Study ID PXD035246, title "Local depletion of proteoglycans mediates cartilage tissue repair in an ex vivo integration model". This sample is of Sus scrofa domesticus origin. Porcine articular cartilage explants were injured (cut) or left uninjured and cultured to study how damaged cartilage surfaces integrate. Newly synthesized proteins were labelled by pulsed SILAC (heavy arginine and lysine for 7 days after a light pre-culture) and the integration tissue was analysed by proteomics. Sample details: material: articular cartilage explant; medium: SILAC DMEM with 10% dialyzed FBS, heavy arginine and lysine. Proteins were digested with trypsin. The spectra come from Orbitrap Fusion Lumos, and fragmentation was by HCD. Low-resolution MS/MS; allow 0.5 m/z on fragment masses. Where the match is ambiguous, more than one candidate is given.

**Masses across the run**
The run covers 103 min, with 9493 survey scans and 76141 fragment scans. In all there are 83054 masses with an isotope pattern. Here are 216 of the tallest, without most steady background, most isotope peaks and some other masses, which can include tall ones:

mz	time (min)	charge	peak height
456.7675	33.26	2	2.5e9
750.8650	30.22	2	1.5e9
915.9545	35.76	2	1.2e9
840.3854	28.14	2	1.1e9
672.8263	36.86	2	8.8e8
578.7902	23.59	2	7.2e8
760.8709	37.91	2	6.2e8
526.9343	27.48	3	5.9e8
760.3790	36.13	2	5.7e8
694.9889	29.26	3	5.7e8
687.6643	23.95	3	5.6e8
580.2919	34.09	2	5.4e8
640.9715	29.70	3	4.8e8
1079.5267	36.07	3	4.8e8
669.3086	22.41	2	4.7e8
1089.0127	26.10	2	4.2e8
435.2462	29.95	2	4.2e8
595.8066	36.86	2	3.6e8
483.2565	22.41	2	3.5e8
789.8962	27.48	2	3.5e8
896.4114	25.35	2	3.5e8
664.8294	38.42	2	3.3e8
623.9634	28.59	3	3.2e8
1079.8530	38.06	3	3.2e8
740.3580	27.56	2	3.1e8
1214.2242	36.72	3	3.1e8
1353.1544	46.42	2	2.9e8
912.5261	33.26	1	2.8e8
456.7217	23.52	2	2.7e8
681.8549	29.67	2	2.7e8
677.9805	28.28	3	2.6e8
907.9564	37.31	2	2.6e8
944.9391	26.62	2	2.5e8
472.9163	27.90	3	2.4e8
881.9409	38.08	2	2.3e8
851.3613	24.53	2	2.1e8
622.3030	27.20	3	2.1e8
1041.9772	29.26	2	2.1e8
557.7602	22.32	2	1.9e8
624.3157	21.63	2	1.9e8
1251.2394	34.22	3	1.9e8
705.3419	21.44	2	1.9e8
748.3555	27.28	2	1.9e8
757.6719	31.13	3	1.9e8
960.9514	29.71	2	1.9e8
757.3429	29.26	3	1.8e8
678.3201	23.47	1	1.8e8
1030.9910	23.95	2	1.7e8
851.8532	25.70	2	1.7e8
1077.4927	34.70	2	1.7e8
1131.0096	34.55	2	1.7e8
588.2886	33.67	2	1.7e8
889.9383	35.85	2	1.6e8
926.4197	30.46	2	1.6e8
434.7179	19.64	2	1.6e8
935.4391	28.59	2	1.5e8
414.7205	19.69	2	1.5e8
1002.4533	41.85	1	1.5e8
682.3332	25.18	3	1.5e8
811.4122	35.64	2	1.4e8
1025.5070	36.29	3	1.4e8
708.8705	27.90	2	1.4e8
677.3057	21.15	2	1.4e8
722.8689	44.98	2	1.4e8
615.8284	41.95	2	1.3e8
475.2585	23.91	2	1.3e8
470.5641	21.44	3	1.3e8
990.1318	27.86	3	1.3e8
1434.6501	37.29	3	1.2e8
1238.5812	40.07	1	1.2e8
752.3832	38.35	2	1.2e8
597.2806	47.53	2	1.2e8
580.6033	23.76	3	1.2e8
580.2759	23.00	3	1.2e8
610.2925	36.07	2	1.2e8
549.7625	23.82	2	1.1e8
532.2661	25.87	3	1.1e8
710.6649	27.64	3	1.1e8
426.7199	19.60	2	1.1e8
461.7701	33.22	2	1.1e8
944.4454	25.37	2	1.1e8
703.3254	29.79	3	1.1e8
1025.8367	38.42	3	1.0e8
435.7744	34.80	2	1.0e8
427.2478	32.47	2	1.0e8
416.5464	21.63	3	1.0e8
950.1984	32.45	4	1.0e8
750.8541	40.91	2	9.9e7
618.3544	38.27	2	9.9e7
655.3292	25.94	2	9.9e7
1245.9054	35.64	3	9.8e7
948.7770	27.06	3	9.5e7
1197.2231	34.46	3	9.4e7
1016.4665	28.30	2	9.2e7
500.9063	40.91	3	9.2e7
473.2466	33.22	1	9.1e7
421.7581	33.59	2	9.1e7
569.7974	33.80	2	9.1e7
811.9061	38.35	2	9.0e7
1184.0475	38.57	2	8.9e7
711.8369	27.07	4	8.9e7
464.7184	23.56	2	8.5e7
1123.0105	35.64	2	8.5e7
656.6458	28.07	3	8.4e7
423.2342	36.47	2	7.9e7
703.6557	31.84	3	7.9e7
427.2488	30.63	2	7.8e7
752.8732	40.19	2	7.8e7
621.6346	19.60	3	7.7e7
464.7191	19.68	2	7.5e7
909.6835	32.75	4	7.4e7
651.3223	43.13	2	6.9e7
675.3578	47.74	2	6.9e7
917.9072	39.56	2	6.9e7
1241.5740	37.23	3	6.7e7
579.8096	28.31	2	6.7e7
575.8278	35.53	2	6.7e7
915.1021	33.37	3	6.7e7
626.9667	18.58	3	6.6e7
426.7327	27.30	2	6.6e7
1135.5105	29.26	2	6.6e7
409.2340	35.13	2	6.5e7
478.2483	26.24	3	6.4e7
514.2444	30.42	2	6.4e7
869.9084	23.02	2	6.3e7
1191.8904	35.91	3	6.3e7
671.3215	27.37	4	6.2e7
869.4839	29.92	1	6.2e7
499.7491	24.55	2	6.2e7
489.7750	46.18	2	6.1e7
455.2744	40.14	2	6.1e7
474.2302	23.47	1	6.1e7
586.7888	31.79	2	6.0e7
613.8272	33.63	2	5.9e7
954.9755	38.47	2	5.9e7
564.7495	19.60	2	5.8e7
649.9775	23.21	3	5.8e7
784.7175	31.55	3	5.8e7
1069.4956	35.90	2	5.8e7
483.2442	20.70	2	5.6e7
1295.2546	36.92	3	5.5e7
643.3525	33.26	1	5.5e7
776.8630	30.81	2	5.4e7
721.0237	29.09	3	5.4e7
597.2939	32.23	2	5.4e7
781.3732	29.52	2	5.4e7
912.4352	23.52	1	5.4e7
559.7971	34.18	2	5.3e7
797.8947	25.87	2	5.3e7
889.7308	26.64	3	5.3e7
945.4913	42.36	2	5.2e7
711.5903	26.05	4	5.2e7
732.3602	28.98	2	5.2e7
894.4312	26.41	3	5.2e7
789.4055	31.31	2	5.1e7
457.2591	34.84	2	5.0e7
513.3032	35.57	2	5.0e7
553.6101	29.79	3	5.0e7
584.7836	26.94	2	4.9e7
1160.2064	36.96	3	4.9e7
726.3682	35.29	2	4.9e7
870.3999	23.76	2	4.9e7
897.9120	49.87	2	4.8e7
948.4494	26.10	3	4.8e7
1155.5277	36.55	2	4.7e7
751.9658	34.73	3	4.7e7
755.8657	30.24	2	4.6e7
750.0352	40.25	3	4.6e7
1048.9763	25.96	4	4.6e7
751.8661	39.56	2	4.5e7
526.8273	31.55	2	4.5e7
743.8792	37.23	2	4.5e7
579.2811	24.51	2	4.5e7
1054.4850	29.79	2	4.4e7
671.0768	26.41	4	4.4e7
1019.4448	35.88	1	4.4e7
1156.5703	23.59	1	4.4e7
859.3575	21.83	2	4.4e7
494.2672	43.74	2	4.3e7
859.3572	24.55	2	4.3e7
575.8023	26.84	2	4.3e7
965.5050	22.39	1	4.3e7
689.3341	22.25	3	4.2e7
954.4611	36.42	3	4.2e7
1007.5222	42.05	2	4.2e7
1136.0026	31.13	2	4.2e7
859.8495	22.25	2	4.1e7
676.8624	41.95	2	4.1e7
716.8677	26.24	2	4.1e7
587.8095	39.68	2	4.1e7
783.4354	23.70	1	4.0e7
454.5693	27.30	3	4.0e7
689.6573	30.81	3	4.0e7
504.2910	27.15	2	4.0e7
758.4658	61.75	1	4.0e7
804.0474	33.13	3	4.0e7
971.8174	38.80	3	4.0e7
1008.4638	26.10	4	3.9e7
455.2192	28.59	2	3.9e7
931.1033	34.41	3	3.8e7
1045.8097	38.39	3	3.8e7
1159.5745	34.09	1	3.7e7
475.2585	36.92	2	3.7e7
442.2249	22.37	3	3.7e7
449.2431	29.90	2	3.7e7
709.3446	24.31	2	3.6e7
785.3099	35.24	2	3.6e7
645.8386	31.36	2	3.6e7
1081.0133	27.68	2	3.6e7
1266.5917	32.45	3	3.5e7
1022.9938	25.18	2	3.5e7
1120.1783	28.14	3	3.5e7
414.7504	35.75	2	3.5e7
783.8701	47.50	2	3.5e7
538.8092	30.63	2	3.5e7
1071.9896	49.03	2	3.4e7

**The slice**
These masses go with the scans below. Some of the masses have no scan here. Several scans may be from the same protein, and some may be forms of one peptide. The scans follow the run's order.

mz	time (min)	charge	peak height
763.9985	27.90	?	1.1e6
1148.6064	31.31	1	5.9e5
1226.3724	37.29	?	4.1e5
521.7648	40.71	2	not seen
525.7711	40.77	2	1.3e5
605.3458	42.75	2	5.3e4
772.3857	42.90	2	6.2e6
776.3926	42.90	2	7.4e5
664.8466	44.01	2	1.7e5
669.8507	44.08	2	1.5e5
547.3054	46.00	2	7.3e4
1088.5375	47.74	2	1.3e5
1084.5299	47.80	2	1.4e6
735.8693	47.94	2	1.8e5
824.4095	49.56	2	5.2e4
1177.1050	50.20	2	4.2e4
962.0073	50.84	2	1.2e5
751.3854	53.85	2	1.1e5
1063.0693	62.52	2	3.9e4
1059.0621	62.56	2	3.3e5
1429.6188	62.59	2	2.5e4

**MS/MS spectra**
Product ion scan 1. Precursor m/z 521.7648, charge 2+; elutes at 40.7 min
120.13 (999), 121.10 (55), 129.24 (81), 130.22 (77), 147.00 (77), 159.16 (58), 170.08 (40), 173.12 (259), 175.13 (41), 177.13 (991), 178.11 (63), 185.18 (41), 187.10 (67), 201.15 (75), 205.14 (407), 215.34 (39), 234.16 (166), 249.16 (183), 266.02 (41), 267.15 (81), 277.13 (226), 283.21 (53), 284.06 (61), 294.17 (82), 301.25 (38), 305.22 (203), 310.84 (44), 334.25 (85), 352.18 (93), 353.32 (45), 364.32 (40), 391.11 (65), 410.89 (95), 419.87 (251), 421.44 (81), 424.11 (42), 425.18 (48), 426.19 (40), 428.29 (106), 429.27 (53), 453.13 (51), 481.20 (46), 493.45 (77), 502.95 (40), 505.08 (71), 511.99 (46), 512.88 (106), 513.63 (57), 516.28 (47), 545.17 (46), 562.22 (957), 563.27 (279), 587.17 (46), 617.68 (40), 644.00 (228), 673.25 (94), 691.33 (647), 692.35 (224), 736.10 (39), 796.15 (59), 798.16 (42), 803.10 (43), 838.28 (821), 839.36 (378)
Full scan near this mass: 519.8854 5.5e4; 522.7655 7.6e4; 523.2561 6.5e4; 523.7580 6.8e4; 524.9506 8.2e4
Likeliest peptide: GFFEGSIASK
Posterior probability: 99%
Next best: none
Marked peaks:
* 120.13 = imm. F
* 147.00 = y1
* 177.13 = a2
* 187.10 = b2-H2O
* 205.14 = b2
* 234.16 = y2
* 305.22 = y3
* 334.25 = b3-H2O
* 352.18 = b3
* 410.89 = y8-H2O²⁺
* 419.87 = y8²⁺
* 453.13 = a4
* 481.20 = b4
* 512.88 = prec-H2O²⁺
* 562.22 = y6
* 563.27 = y6 M+1
* 691.33 = y7
* 692.35 = y7 M+1
* 838.28 = y8
* 839.36 = y8 M+1

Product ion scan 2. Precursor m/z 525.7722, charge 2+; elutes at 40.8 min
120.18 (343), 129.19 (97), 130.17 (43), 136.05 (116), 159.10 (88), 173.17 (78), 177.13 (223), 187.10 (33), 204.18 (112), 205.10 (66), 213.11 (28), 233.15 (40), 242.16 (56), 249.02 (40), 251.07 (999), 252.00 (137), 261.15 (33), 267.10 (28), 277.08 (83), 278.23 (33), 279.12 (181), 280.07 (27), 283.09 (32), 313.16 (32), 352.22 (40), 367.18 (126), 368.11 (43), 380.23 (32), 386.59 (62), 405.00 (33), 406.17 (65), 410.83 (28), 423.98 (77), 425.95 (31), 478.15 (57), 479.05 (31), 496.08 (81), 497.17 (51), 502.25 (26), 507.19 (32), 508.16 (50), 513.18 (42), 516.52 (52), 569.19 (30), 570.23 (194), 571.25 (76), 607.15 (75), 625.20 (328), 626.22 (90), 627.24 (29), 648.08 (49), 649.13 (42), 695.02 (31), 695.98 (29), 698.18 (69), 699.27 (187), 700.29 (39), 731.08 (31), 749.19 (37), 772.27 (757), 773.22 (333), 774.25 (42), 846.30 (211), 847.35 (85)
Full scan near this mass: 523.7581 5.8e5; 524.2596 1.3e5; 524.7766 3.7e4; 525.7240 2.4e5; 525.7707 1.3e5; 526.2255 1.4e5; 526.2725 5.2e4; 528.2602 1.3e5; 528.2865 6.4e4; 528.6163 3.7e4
Compared with scan 1, the neutral mass is about 8.01 Da heavier. Recurring here: that scan's b3. Moved by the same mass: scan 1's y2 to 242.16, y3 to 313.16, y6 to 570.23, y7 to 699.27, y8 to 846.30.
Likeliest peptide: GFFEGSIASK[+8.0142]
Posterior probability: 99%
Next best: none
Marked peaks:
* 120.18 = imm. F
* 177.13 = a2
* 187.10 = b2-H2O
* 242.16 = y2
* 313.16 = y3
* 352.22 = b3
* 496.08 = y5-NH3
* 513.18 = y5
* 570.23 = y6
* 571.25 = y6 M+1
* 607.15 = b6-H2O
* 625.20 = b6
* 626.22 = b6 M+1
* 699.27 = y7
* 700.29 = y7 M+1
* 846.30 = y8
* 847.35 = y8 M+1

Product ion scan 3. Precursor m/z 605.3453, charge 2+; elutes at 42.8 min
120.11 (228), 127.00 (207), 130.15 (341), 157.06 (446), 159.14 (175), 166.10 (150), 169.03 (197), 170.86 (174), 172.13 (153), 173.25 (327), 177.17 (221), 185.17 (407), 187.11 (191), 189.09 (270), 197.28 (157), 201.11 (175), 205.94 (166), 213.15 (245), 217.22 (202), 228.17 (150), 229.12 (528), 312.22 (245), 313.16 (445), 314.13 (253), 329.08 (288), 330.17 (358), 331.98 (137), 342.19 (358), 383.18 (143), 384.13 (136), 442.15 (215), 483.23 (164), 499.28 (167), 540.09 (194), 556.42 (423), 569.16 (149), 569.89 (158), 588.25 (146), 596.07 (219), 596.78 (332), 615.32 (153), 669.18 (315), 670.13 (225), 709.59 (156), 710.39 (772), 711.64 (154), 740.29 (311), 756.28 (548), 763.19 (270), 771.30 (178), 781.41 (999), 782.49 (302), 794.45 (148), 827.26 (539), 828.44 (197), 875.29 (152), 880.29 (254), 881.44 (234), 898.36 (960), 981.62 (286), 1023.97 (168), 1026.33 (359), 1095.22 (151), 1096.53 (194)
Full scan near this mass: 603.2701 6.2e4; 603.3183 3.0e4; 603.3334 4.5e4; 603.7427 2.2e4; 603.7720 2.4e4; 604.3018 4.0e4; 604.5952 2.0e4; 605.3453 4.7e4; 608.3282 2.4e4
Likeliest peptide: LDTVAGGLQGLR[+10.0083]
Posterior probability: 99%
Next best: none
Marked peaks:
* 185.17 = y1
* 201.11 = a2
* 229.12 = b2
* 312.22 = b3-H2O
* 330.17 = b3
* 483.23 = y4
* 596.78 = prec-H2O²⁺
* 710.39 = y7
* 781.41 = y8
* 782.49 = y8 M+1
* 981.62 = y10
* 1096.53 = y11

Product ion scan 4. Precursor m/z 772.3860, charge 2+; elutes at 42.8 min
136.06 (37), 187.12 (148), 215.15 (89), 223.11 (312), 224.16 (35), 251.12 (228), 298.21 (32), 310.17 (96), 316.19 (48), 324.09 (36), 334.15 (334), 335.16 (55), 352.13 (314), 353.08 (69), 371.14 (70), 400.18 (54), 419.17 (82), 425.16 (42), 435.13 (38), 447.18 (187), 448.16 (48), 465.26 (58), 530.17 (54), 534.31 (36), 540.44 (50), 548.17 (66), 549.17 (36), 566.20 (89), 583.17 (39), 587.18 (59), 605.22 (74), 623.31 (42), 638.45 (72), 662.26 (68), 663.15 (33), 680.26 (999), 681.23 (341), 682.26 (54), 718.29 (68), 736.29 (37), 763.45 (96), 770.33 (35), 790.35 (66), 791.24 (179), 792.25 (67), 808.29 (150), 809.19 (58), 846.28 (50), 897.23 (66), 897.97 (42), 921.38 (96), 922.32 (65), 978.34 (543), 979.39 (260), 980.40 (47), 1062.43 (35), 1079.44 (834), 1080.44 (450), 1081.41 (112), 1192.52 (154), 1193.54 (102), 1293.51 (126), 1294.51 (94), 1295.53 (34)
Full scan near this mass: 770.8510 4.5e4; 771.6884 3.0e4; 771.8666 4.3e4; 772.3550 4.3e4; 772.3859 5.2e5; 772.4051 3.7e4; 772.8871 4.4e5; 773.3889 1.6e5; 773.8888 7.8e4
Likeliest peptide: SYTITGLQPGTDYK
Posterior probability: 99%
Next best: none
Marked peaks:
* 136.06 = imm. Y
* 223.11 = a2
* 251.12 = b2
* 310.17 = y2
* 324.09 = a3
* 334.15 = b3-H2O
* 352.13 = b3
* 353.08 = b3 M+1
* 425.16 = y3
* 447.18 = b4-H2O
* 465.26 = b4
* 540.44 = y10²⁺
* 548.17 = b5-H2O
* 566.20 = b5
* 583.17 = y5
* 605.22 = b6-H2O
* 623.31 = b6
* 662.26 = y6-H2O
* 680.26 = y6
* 681.23 = y6 M+1
* 718.29 = b7-H2O
* 736.29 = b7
* 763.45 = prec-H2O²⁺
* 790.35 = y7-H2O
* 791.24 = y7-NH3
* 792.25 = y7-NH3 M+1
* 808.29 = y7
* 809.19 = y7 M+1
* 846.28 = b8-H2O
* 921.38 = y8
* 922.32 = y8 M+1
* 978.34 = y9
* 979.39 = y9 M+1
* 1062.43 = y10-NH3
* 1079.44 = y10
* 1080.44 = y10 M+1
* 1192.52 = y11
* 1193.54 = y11 M+1
* 1293.51 = y12
* 1294.51 = y12 M+1

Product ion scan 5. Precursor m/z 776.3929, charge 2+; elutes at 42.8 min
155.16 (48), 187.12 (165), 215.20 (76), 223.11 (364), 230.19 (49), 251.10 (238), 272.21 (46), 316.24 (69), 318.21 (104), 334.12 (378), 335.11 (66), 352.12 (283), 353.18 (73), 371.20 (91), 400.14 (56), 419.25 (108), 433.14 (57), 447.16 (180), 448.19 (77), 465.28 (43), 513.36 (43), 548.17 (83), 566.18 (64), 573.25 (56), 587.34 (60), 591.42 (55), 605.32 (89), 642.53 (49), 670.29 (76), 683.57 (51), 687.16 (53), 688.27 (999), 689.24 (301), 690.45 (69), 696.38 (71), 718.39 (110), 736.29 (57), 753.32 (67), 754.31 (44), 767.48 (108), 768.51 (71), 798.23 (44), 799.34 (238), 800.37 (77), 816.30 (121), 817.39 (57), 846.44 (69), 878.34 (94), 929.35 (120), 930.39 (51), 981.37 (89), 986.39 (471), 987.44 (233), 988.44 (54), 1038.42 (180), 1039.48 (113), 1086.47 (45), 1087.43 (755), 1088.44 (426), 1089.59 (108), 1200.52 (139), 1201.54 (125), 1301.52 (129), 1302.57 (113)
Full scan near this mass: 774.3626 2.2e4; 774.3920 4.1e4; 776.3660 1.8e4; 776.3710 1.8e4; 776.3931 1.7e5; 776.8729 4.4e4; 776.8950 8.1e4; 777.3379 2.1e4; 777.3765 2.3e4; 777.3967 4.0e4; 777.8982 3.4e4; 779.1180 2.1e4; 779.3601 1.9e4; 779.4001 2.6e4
Compared with scan 4, this peptide measures about 8.01 Da heavier. Shared peaks include scan 4's b2, b3, b5 and b7. Moved by the same mass: scan 4's y2 to 318.21, y3 to 433.14, y6 to 688.27, y7 to 816.30, y8 to 929.35.
Likeliest peptide: SYTITGLQPGTDYK[+8.0142]
Posterior probability: 99%
Next best: none
Marked peaks:
* 155.16 = y1
* 223.11 = a2
* 251.10 = b2
* 318.21 = y2
* 334.12 = b3-H2O
* 352.12 = b3
* 353.18 = b3 M+1
* 433.14 = y3
* 447.16 = b4-H2O
* 548.17 = b5-H2O
* 566.18 = b5
* 573.25 = y5-H2O
* 605.32 = b6-H2O
* 670.29 = y6-H2O
* 688.27 = y6
* 689.24 = y6 M+1
* 718.39 = b7-H2O
* 736.29 = b7
* 767.48 = prec-H2O²⁺
* 798.23 = y7-H2O
* 799.34 = y7-NH3
* 800.37 = y7-NH3 M+1
* 816.30 = y7
* 817.39 = y7 M+1
* 846.44 = b8-H2O
* 929.35 = y8
* 930.39 = y8 M+1
* 986.39 = y9
* 987.44 = y9 M+1
* 1087.43 = y10
* 1088.44 = y10 M+1
* 1200.52 = y11
* 1201.54 = y11 M+1
* 1301.52 = y12
* 1302.57 = y12 M+1

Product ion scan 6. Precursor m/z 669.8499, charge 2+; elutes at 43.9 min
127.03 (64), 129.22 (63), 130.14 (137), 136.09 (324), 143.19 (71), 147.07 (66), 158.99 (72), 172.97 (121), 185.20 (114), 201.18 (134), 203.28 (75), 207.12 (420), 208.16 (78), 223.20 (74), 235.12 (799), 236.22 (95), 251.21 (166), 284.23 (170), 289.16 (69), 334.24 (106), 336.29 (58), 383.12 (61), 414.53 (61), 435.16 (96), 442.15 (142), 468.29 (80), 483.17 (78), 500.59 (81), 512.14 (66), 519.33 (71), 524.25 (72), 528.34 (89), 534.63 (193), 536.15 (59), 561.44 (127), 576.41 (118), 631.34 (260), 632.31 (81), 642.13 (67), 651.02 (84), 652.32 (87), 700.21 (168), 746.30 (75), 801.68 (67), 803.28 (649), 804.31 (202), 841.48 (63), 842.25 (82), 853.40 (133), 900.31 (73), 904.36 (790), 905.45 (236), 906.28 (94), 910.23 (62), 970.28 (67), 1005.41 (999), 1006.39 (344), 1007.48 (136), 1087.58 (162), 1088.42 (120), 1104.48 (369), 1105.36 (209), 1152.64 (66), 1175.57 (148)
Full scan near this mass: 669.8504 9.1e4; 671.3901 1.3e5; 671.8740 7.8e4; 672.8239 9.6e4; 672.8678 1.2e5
Likeliest peptide: YAVTTGDYGIIR[+10.0083]
Posterior probability: 99%
Next best: none
Marked peaks:
* 185.20 = y1
* 207.12 = a2
* 235.12 = b2
* 334.24 = b3
* 435.16 = b4
* 468.29 = y4
* 536.15 = b5
* 631.34 = y5
* 632.31 = y5 M+1
* 746.30 = y6
* 803.28 = y7
* 804.31 = y7 M+1
* 900.31 = a9
* 904.36 = y8
* 905.45 = y8 M+1
* 910.23 = b9-H2O
* 1005.41 = y9
* 1006.39 = y9 M+1
* 1104.48 = y10
* 1105.36 = y10 M+1
* 1175.57 = y11

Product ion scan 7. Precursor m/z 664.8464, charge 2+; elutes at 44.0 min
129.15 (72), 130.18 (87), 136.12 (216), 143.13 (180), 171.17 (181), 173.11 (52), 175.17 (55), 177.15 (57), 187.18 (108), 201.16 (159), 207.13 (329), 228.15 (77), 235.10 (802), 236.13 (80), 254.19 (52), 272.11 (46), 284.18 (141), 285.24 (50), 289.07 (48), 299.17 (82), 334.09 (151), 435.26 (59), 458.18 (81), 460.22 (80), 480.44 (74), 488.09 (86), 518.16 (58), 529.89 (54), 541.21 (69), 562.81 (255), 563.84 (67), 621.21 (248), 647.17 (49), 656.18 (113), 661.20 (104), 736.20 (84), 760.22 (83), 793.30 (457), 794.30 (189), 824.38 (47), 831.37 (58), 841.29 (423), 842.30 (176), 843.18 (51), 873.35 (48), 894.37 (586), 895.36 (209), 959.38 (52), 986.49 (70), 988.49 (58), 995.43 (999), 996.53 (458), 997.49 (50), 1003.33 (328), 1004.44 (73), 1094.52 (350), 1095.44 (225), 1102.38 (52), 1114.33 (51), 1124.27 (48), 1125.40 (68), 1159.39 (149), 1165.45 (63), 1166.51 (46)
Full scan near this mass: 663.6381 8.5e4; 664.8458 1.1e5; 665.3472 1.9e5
Relative to scan 6, the neutral mass is about 10.01 Da lighter. The peaks in common include that scan's b2, b3 and b4. Shifted by that mass: scan 6's y1 to 175.17, y4 to 458.18, y5 to 621.21, y6 to 736.20, y7 to 793.30.
Likeliest peptide: YAVTTGDYGIIR
Posterior probability: 99%
Next best: none
Marked peaks:
* 175.17 = y1
* 207.13 = a2
* 235.10 = b2
* 334.09 = b3
* 435.26 = b4
* 458.18 = y4
* 518.16 = b5-H2O
* 621.21 = y5
* 736.20 = y6
* 793.30 = y7
* 794.30 = y7 M+1
* 894.37 = y8
* 895.36 = y8 M+1
* 995.43 = y9
* 996.53 = y9 M+1
* 1094.52 = y10
* 1095.44 = y10 M+1
* 1165.45 = y11
* 1166.51 = y11 M+1

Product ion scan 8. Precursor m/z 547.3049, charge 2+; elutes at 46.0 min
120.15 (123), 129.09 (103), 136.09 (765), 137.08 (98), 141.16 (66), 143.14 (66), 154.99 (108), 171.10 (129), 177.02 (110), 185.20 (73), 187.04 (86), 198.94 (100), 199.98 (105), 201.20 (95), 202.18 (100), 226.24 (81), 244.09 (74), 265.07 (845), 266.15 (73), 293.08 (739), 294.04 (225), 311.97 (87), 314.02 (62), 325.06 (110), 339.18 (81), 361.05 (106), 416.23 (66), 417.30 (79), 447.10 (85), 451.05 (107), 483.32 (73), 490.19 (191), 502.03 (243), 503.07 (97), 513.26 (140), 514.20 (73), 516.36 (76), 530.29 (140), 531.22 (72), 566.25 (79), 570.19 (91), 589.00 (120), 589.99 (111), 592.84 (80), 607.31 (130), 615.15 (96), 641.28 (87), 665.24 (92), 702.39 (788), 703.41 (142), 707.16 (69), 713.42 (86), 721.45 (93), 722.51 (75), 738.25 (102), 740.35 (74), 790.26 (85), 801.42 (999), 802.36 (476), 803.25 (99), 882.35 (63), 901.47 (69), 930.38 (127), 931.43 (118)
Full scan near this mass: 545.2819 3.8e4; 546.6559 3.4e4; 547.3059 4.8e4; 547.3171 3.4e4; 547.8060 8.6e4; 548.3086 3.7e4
Likeliest peptide: YEVSIYALK[+8.0142]
Posterior probability: 99%
Next best: none
Marked peaks:
* 154.99 = y1
* 265.07 = a2
* 293.08 = b2
* 339.18 = y3
* 502.03 = y4
* 503.07 = y4 M+1
* 615.15 = y5
* 702.39 = y6
* 703.41 = y6 M+1
* 801.42 = y7
* 802.36 = y7 M+1
* 930.38 = y8

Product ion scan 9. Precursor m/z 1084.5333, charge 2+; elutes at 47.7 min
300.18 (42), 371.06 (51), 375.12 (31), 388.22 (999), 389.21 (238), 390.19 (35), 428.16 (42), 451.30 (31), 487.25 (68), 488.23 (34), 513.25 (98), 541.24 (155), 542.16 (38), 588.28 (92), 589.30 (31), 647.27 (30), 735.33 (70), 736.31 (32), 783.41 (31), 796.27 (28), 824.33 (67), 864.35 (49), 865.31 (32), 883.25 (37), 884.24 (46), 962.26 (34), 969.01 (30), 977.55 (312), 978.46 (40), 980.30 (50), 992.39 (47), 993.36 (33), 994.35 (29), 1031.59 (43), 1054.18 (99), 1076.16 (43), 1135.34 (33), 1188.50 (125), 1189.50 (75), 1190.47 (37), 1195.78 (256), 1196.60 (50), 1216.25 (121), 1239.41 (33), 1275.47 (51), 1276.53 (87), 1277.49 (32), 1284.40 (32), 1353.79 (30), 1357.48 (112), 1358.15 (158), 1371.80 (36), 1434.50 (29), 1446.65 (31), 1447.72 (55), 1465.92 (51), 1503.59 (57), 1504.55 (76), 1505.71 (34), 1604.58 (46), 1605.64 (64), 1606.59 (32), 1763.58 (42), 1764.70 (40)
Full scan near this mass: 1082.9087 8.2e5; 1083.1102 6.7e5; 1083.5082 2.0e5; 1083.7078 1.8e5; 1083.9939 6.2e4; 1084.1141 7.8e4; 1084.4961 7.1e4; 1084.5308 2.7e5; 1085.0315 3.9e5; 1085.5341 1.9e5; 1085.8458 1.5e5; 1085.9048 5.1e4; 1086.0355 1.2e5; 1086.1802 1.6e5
Likeliest peptide: ITYGETGGNSPVQEFTVPGSK
Posterior probability: 99%
Next best: none
Marked peaks:
* 371.06 = y4-NH3
* 388.22 = y4
* 389.21 = y4 M+1
* 487.25 = y5
* 588.28 = y6
* 589.30 = y6 M+1
* 647.27 = b6-H2O
* 735.33 = y7
* 736.31 = y7 M+1
* 864.35 = y8
* 962.26 = b10-H2O
* 977.55 = y19²⁺
* 980.30 = b10
* 992.39 = y9
* 993.36 = y9 M+1
* 1188.50 = y11
* 1189.50 = y11 M+1
* 1275.47 = y12
* 1276.53 = a13
* 1446.65 = y14
* 1503.59 = y15

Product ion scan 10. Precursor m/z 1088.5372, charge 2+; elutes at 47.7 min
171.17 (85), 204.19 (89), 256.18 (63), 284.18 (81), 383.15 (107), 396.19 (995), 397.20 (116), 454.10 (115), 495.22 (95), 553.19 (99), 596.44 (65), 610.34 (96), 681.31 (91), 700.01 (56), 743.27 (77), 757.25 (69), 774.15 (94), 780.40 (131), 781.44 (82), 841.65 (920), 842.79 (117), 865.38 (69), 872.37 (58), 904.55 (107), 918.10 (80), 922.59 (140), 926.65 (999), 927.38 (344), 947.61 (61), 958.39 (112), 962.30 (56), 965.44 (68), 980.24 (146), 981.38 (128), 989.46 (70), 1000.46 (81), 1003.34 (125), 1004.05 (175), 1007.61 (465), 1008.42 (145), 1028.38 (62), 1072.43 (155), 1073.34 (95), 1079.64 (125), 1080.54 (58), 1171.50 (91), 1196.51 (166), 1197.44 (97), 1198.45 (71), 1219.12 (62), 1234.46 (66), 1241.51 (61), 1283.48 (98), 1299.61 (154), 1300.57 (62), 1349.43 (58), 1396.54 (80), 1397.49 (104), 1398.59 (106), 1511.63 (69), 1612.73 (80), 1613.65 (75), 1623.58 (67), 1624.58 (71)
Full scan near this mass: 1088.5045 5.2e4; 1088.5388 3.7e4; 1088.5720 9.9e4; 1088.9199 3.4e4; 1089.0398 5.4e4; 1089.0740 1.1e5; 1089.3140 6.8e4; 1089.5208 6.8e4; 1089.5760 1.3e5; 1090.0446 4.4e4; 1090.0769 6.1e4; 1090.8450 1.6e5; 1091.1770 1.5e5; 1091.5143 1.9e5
Against scan 9, this peptide measures about 8.01 Da heavier. The peaks in common include that scan's b10. Moved by the same mass: scan 9's y4 to 396.19, y5 to 495.22, y6 to 596.44, y7 to 743.27, y8 to 872.37.
Likeliest peptide: ITYGETGGNSPVQEFTVPGSK[+8.0142]
Posterior probability: 99%
Next best: none
Marked peaks:
* 396.19 = y4
* 397.20 = y4 M+1
* 495.22 = y5
* 596.44 = y6
* 743.27 = y7
* 865.38 = a9
* 872.37 = y8
* 962.30 = b10-H2O
* 980.24 = b10
* 1000.46 = y9
* 1079.64 = prec-H2O²⁺
* 1196.51 = y11
* 1197.44 = y11 M+1
* 1283.48 = y12
* 1397.49 = y13
* 1398.59 = y13 M+1
* 1511.63 = y15
* 1612.73 = y16
* 1613.65 = y16 M+1

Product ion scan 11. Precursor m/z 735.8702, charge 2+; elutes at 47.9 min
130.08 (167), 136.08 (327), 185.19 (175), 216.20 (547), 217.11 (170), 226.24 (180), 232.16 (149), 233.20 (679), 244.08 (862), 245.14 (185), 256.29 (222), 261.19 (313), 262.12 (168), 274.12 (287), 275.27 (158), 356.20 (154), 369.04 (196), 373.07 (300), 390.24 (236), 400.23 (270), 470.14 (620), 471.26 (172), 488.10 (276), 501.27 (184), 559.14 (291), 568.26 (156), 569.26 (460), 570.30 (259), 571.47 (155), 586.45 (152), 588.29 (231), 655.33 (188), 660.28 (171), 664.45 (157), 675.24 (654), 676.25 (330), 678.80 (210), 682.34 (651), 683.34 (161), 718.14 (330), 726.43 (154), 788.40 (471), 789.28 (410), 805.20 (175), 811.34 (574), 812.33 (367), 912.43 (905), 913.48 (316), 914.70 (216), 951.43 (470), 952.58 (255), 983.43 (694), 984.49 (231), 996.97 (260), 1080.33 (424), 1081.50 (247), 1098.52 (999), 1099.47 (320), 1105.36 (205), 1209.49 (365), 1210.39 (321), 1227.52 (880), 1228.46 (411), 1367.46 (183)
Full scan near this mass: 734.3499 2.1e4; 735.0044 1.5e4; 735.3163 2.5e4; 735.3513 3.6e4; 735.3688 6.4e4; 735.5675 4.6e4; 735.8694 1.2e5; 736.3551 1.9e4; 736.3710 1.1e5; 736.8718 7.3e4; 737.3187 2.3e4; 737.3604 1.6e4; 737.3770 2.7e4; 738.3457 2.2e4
Likeliest peptide: NEEDATELVTLAR[+10.0083]
Posterior probability: 99%
Next best: none
Marked peaks:
* 244.08 = b2
* 369.04 = y3
* 373.07 = b3
* 470.14 = y4
* 471.26 = y4 M+1
* 488.10 = b4
* 559.14 = b5
* 569.26 = y5
* 660.28 = b6
* 678.80 = y12²⁺
* 682.34 = y6
* 683.34 = y6 M+1
* 811.34 = y7
* 812.33 = y7 M+1
* 912.43 = y8
* 913.48 = y8 M+1
* 983.43 = y9
* 984.49 = y9 M+1
* 1098.52 = y10
* 1099.47 = y10 M+1
* 1227.52 = y11
* 1228.46 = y11 M+1

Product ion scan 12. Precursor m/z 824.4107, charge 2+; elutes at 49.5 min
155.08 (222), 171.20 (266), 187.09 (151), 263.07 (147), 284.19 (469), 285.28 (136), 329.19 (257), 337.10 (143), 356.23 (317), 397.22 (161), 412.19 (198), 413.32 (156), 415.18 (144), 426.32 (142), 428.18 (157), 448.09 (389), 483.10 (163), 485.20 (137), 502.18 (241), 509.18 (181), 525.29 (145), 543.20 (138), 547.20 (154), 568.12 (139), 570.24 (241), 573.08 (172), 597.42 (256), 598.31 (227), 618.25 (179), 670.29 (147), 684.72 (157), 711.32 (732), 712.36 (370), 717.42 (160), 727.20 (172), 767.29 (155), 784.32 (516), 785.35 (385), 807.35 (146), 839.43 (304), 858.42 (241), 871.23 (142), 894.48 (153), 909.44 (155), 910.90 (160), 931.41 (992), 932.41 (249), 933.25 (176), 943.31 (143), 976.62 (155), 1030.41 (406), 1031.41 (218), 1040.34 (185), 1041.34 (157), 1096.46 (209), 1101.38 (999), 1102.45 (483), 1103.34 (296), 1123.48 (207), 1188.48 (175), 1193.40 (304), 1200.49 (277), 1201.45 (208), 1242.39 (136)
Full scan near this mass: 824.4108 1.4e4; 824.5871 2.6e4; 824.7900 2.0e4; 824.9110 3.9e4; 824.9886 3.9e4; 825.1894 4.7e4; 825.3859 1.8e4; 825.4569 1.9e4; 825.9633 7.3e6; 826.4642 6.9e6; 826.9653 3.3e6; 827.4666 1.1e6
Likeliest peptide: FDGQVAVFGSDLQEK[+8.0142]
Posterior probability: 99%
Next best: none
Marked peaks:
* 155.08 = y1
* 263.07 = b2
* 284.19 = y2
* 412.19 = y3
* 448.09 = b4
* 525.29 = y4
* 547.20 = b5
* 618.25 = b6
* 717.42 = b7
* 727.20 = y6
* 767.29 = y7-NH3
* 784.32 = y7
* 931.41 = y8
* 932.41 = y8 M+1
* 1030.41 = y9
* 1031.41 = y9 M+1
* 1101.38 = y10
* 1102.45 = y10 M+1
* 1123.48 = b11
* 1200.49 = y11
* 1201.45 = y11 M+1

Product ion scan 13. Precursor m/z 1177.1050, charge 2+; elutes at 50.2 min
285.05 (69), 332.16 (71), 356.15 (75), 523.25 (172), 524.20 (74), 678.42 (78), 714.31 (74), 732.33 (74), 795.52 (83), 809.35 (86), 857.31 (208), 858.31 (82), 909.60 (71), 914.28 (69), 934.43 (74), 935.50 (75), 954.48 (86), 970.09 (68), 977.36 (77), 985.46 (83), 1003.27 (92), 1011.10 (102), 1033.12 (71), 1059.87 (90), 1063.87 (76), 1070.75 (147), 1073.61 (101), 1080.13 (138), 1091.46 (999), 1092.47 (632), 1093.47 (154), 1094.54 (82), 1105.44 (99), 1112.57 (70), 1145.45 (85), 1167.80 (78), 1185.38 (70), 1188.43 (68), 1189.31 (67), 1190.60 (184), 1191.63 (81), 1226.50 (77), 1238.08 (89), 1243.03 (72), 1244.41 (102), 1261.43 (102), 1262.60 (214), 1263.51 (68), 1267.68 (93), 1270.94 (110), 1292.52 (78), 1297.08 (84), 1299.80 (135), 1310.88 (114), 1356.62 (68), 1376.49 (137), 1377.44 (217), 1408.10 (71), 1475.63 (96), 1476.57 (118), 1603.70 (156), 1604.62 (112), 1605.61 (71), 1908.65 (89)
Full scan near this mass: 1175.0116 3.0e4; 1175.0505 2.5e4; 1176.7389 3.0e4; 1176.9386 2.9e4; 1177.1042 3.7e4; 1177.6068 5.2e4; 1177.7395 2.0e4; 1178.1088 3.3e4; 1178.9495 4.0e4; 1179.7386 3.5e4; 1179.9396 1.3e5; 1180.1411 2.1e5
Likeliest peptide: TETITGFQVDAVPANGQTPIQR[+10.0083]
Posterior probability: 90%
Next best: none
Marked peaks:
* 332.16 = b3
* 523.25 = y4
* 524.20 = y4 M+1
* 732.33 = b7-H2O
* 809.35 = y7
* 1073.61 = y10-H2O
* 1091.46 = y10
* 1145.45 = b11-H2O
* 1190.60 = y11
* 1191.63 = y11 M+1
* 1244.41 = b12-H2O or y12-NH3
* 1261.43 = y12
* 1262.60 = b12
* 1263.51 = b12 M+1
* 1376.49 = y13
* 1475.63 = y14
* 1603.70 = y15
* 1604.62 = y15 M+1
* 1908.65 = y18

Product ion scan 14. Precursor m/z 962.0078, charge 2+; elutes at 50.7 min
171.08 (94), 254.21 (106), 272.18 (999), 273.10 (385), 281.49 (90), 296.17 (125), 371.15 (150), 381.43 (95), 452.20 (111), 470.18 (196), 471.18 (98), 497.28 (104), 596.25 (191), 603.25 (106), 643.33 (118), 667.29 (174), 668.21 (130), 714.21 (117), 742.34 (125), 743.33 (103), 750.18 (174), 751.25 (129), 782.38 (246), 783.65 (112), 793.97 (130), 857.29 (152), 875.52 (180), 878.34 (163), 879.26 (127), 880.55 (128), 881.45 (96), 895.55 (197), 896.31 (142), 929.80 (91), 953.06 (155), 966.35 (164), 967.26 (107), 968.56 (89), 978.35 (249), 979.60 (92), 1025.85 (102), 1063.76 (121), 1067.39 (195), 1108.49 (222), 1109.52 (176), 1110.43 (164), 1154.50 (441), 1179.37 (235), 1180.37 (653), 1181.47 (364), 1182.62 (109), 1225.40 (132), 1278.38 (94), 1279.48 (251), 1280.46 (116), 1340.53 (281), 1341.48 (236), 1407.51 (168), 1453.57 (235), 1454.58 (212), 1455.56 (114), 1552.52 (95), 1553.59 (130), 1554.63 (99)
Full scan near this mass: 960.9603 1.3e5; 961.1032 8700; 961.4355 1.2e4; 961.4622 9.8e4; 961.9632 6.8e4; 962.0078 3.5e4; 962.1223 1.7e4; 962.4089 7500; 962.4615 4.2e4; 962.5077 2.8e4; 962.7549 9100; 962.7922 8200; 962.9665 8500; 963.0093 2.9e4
Likeliest peptide: SSPVVIDASTAIDAPSNLR[+10.0083]
Posterior probability: 99%
Next best: none
Marked peaks:
* 254.21 = b3-H2O
* 272.18 = b3
* 371.15 = b4
* 452.20 = b5-H2O
* 470.18 = b5
* 596.25 = y5
* 667.29 = y6
* 782.38 = y7
* 878.34 = y8-NH3
* 895.55 = y8
* 953.06 = prec-H2O²⁺
* 966.35 = y9
* 967.26 = y9 M+1
* 1067.39 = y10
* 1154.50 = y11
* 1225.40 = y12
* 1340.53 = y13
* 1341.48 = y13 M+1
* 1453.57 = y14
* 1454.58 = y14 M+1
* 1552.52 = y15

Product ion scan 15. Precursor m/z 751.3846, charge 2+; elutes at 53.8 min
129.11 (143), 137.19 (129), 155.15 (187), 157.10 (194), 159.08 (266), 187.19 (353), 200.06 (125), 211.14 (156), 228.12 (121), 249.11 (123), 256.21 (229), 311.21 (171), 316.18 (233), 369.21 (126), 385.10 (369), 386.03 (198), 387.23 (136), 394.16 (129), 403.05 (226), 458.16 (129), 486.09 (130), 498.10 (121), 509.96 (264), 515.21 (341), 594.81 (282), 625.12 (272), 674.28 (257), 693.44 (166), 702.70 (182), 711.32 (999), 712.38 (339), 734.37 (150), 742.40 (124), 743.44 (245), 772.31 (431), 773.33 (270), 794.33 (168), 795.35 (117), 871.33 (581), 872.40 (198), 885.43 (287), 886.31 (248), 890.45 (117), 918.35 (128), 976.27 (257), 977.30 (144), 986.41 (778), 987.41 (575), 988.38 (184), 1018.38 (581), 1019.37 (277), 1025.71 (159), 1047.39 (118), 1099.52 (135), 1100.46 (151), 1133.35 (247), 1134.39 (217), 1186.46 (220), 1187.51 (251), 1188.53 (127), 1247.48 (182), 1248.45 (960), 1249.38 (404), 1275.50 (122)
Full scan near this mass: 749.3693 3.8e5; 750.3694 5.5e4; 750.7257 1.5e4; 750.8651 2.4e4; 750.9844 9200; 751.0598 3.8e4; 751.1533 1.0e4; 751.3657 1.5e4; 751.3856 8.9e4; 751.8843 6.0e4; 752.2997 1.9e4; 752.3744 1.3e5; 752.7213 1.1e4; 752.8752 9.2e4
Likeliest peptide: DAESITLFDVQQK[+8.0142]
Posterior probability: 99%
Next best: none
Marked peaks:
* 155.15 = y1
* 159.08 = a2
* 187.19 = b2
* 316.18 = b3
* 385.10 = b4-H2O
* 394.16 = y3-NH3
* 403.05 = b4
* 498.10 = b5-H2O
* 625.12 = y5
* 742.40 = prec-H2O²⁺
* 772.31 = y6
* 773.33 = y6 M+1
* 885.43 = y7
* 986.41 = y8
* 987.41 = y8 M+1
* 1099.52 = y9
* 1186.46 = y10

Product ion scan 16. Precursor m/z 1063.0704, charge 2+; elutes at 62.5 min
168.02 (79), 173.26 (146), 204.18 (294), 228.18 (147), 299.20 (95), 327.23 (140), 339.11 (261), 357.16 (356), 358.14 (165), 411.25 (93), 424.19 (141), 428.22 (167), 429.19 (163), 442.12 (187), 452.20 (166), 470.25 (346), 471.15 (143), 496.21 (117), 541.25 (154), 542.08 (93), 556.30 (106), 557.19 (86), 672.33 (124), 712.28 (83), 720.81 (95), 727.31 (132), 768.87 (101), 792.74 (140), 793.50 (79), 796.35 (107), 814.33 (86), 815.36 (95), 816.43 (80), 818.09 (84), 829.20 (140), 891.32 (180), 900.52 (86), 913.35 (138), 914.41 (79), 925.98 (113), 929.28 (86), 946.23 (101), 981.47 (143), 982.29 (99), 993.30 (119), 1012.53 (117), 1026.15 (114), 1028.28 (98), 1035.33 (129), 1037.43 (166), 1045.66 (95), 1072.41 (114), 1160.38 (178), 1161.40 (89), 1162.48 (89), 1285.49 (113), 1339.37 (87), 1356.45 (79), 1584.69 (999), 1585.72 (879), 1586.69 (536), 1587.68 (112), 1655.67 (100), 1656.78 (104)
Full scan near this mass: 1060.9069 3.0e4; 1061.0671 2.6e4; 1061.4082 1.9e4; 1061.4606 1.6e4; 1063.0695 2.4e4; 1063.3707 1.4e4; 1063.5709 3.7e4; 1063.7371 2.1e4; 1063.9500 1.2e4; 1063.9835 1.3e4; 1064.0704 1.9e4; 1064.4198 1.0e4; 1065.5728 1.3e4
Likeliest peptide: EINLAPDSSSVVVSGLMVATK[+8.0142]
Posterior probability: 99%
Next best: none
Marked peaks:
* 327.23 = y3
* 339.11 = b3-H2O
* 357.16 = b3
* 452.20 = b4-H2O
* 470.25 = b4
* 471.15 = b4 M+1
* 541.25 = b5
* 556.30 = y11²⁺
* 727.31 = y7
* 796.35 = y8-H2O
* 814.33 = y8
* 1012.53 = y10
* 1584.69 = y16
* 1585.72 = y16 M+1

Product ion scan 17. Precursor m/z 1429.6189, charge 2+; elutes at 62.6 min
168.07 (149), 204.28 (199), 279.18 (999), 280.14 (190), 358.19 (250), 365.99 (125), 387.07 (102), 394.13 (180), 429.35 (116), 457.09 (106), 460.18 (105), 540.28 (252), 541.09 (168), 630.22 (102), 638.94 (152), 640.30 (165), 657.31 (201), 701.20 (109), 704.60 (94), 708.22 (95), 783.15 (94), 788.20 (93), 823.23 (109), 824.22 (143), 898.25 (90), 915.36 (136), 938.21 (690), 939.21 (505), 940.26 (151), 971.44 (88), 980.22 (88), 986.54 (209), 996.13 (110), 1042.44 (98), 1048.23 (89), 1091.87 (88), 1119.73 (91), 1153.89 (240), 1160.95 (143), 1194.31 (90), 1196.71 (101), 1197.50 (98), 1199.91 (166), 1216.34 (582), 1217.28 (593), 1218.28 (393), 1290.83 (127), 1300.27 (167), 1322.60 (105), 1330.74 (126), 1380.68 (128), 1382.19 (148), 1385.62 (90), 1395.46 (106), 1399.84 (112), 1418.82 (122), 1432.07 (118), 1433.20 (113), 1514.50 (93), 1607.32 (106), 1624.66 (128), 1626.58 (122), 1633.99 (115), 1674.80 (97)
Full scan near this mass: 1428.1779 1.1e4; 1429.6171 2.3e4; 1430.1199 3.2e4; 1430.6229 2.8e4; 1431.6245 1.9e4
Likeliest peptide: EEVVTVGNSVDQGLSQPTDDSC[+57.0215]FDPY
Posterior probability: 90%
Next best: none
Marked peaks:
* 279.18 = y2
* 358.19 = b3
* 394.13 = y3
* 457.09 = b4
* 540.28 = b5-H2O
* 657.31 = b6
* 701.20 = y5
* 788.20 = y6
* 898.25 = b9-NH3
* 915.36 = b9
* 986.54 = a10
* 1216.34 = y10
* 1624.66 = b16-H2O

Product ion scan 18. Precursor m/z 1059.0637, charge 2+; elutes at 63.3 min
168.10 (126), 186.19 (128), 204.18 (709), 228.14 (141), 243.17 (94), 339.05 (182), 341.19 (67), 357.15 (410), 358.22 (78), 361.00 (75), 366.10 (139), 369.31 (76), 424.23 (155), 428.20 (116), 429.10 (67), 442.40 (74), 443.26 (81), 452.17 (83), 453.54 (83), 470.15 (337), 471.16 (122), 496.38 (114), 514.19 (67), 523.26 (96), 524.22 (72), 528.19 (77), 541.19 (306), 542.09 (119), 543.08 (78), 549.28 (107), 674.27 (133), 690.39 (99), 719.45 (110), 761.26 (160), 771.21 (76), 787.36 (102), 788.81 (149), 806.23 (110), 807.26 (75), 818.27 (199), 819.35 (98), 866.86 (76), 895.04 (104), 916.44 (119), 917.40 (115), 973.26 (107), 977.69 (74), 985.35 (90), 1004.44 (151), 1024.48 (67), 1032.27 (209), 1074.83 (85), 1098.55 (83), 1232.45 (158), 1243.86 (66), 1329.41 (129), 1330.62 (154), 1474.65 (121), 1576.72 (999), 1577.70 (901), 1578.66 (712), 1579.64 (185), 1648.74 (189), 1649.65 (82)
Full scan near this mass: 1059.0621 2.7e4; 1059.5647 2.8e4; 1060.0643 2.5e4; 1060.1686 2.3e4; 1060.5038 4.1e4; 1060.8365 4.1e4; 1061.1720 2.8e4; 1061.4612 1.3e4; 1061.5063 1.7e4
Relative to scan 16, the neutral mass is about 8.01 Da lighter. Recurring here: that scan's b3, b4 and b5. Moved by the same mass: scan 16's y7 to 719.45, y8 to 806.23, y10 to 1004.44, y16 to 1576.72.
Likeliest peptide: EINLAPDSSSVVVSGLMVATK
Posterior probability: 90%
Next best: none
Marked peaks:
* 243.17 = b2
* 339.05 = b3-H2O
* 357.15 = b3
* 358.22 = b3 M+1
* 452.17 = b4-H2O
* 470.15 = b4
* 471.16 = b4 M+1
* 523.26 = b5-H2O
* 541.19 = b5
* 542.09 = b5 M+1
* 549.28 = y5
* 719.45 = y7
* 788.81 = y16²⁺
* 806.23 = y8
* 1004.44 = y10
* 1576.72 = y16
* 1577.70 = y16 M+1

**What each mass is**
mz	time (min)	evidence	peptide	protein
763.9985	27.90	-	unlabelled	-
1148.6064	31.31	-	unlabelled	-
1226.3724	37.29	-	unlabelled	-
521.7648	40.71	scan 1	GFFEGSIASK	Coatomer subunit alpha (A0A8D1HYW8)
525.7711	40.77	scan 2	GFFEGSIASK[+8.0142]	Coatomer subunit alpha (A0A8D1HYW8)
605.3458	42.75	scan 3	LDTVAGGLQGLR[+10.0083]	EMILIN1
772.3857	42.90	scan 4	SYTITGLQPGTDYK	Fibronectin (A0A8D1YVG8)
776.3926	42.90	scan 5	SYTITGLQPGTDYK[+8.0142]	Fibronectin (A0A8D1YVG8)
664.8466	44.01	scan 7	YAVTTGDYGIIR	Coatomer subunit alpha (A0A8D1HYW8)
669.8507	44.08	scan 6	YAVTTGDYGIIR[+10.0083]	Coatomer subunit alpha (A0A8D1HYW8)
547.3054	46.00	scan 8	YEVSIYALK[+8.0142]	Fibronectin (A0A8D1YVG8)
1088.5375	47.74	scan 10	ITYGETGGNSPVQEFTVPGSK[+8.0142]	Fibronectin (A0A8D1YVG8)
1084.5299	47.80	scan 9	ITYGETGGNSPVQEFTVPGSK	Fibronectin (A0A8D1YVG8)
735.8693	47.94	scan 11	NEEDATELVTLAR[+10.0083]	UBA1
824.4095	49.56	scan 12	FDGQVAVFGSDLQEK[+8.0142]	UBA1
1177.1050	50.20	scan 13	TETITGFQVDAVPANGQTPIQR[+10.0083]	Fibronectin (A0A8D1YVG8)
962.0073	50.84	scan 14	SSPVVIDASTAIDAPSNLR[+10.0083]	Fibronectin (A0A8D1YVG8)
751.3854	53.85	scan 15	DAESITLFDVQQK[+8.0142]	Coatomer subunit alpha (A0A8D1HYW8)
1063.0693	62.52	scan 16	EINLAPDSSSVVVSGLMVATK[+8.0142]	Fibronectin (A0A8D1YVG8)
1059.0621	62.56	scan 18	EINLAPDSSSVVVSGLMVATK	Fibronectin (A0A8D1YVG8)
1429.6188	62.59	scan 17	EEVVTVGNSVDQGLSQPTDDSC[+57.0215]FDPY	Fibronectin (A0A8D1YVG8)

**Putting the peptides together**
- Scans 1, 2, 6, 7 and 15: 3 peptides of Coatomer subunit alpha (A0A8D1HYW8). These scans cover residues 499-511, 582-593 and 847-856 of its 1255 residues.
- Scans 4, 5, 8, 9, 10, 13, 14, 16, 17 and 18: 7 peptides of Fibronectin (A0A8D1YVG8). These scans cover residues 1481-1501, 1768-1797, 1839-1860, 1868-1881, 1893-1911 and 2186-2211 of its 2339 residues.
- Scans 11 and 12: 2 peptides of Ubiquitin-like modifier-activating enzyme 1 (UBA1, A0A0B8RZ10). These scans cover residues 351-363 and 451-465 of its 1058 residues.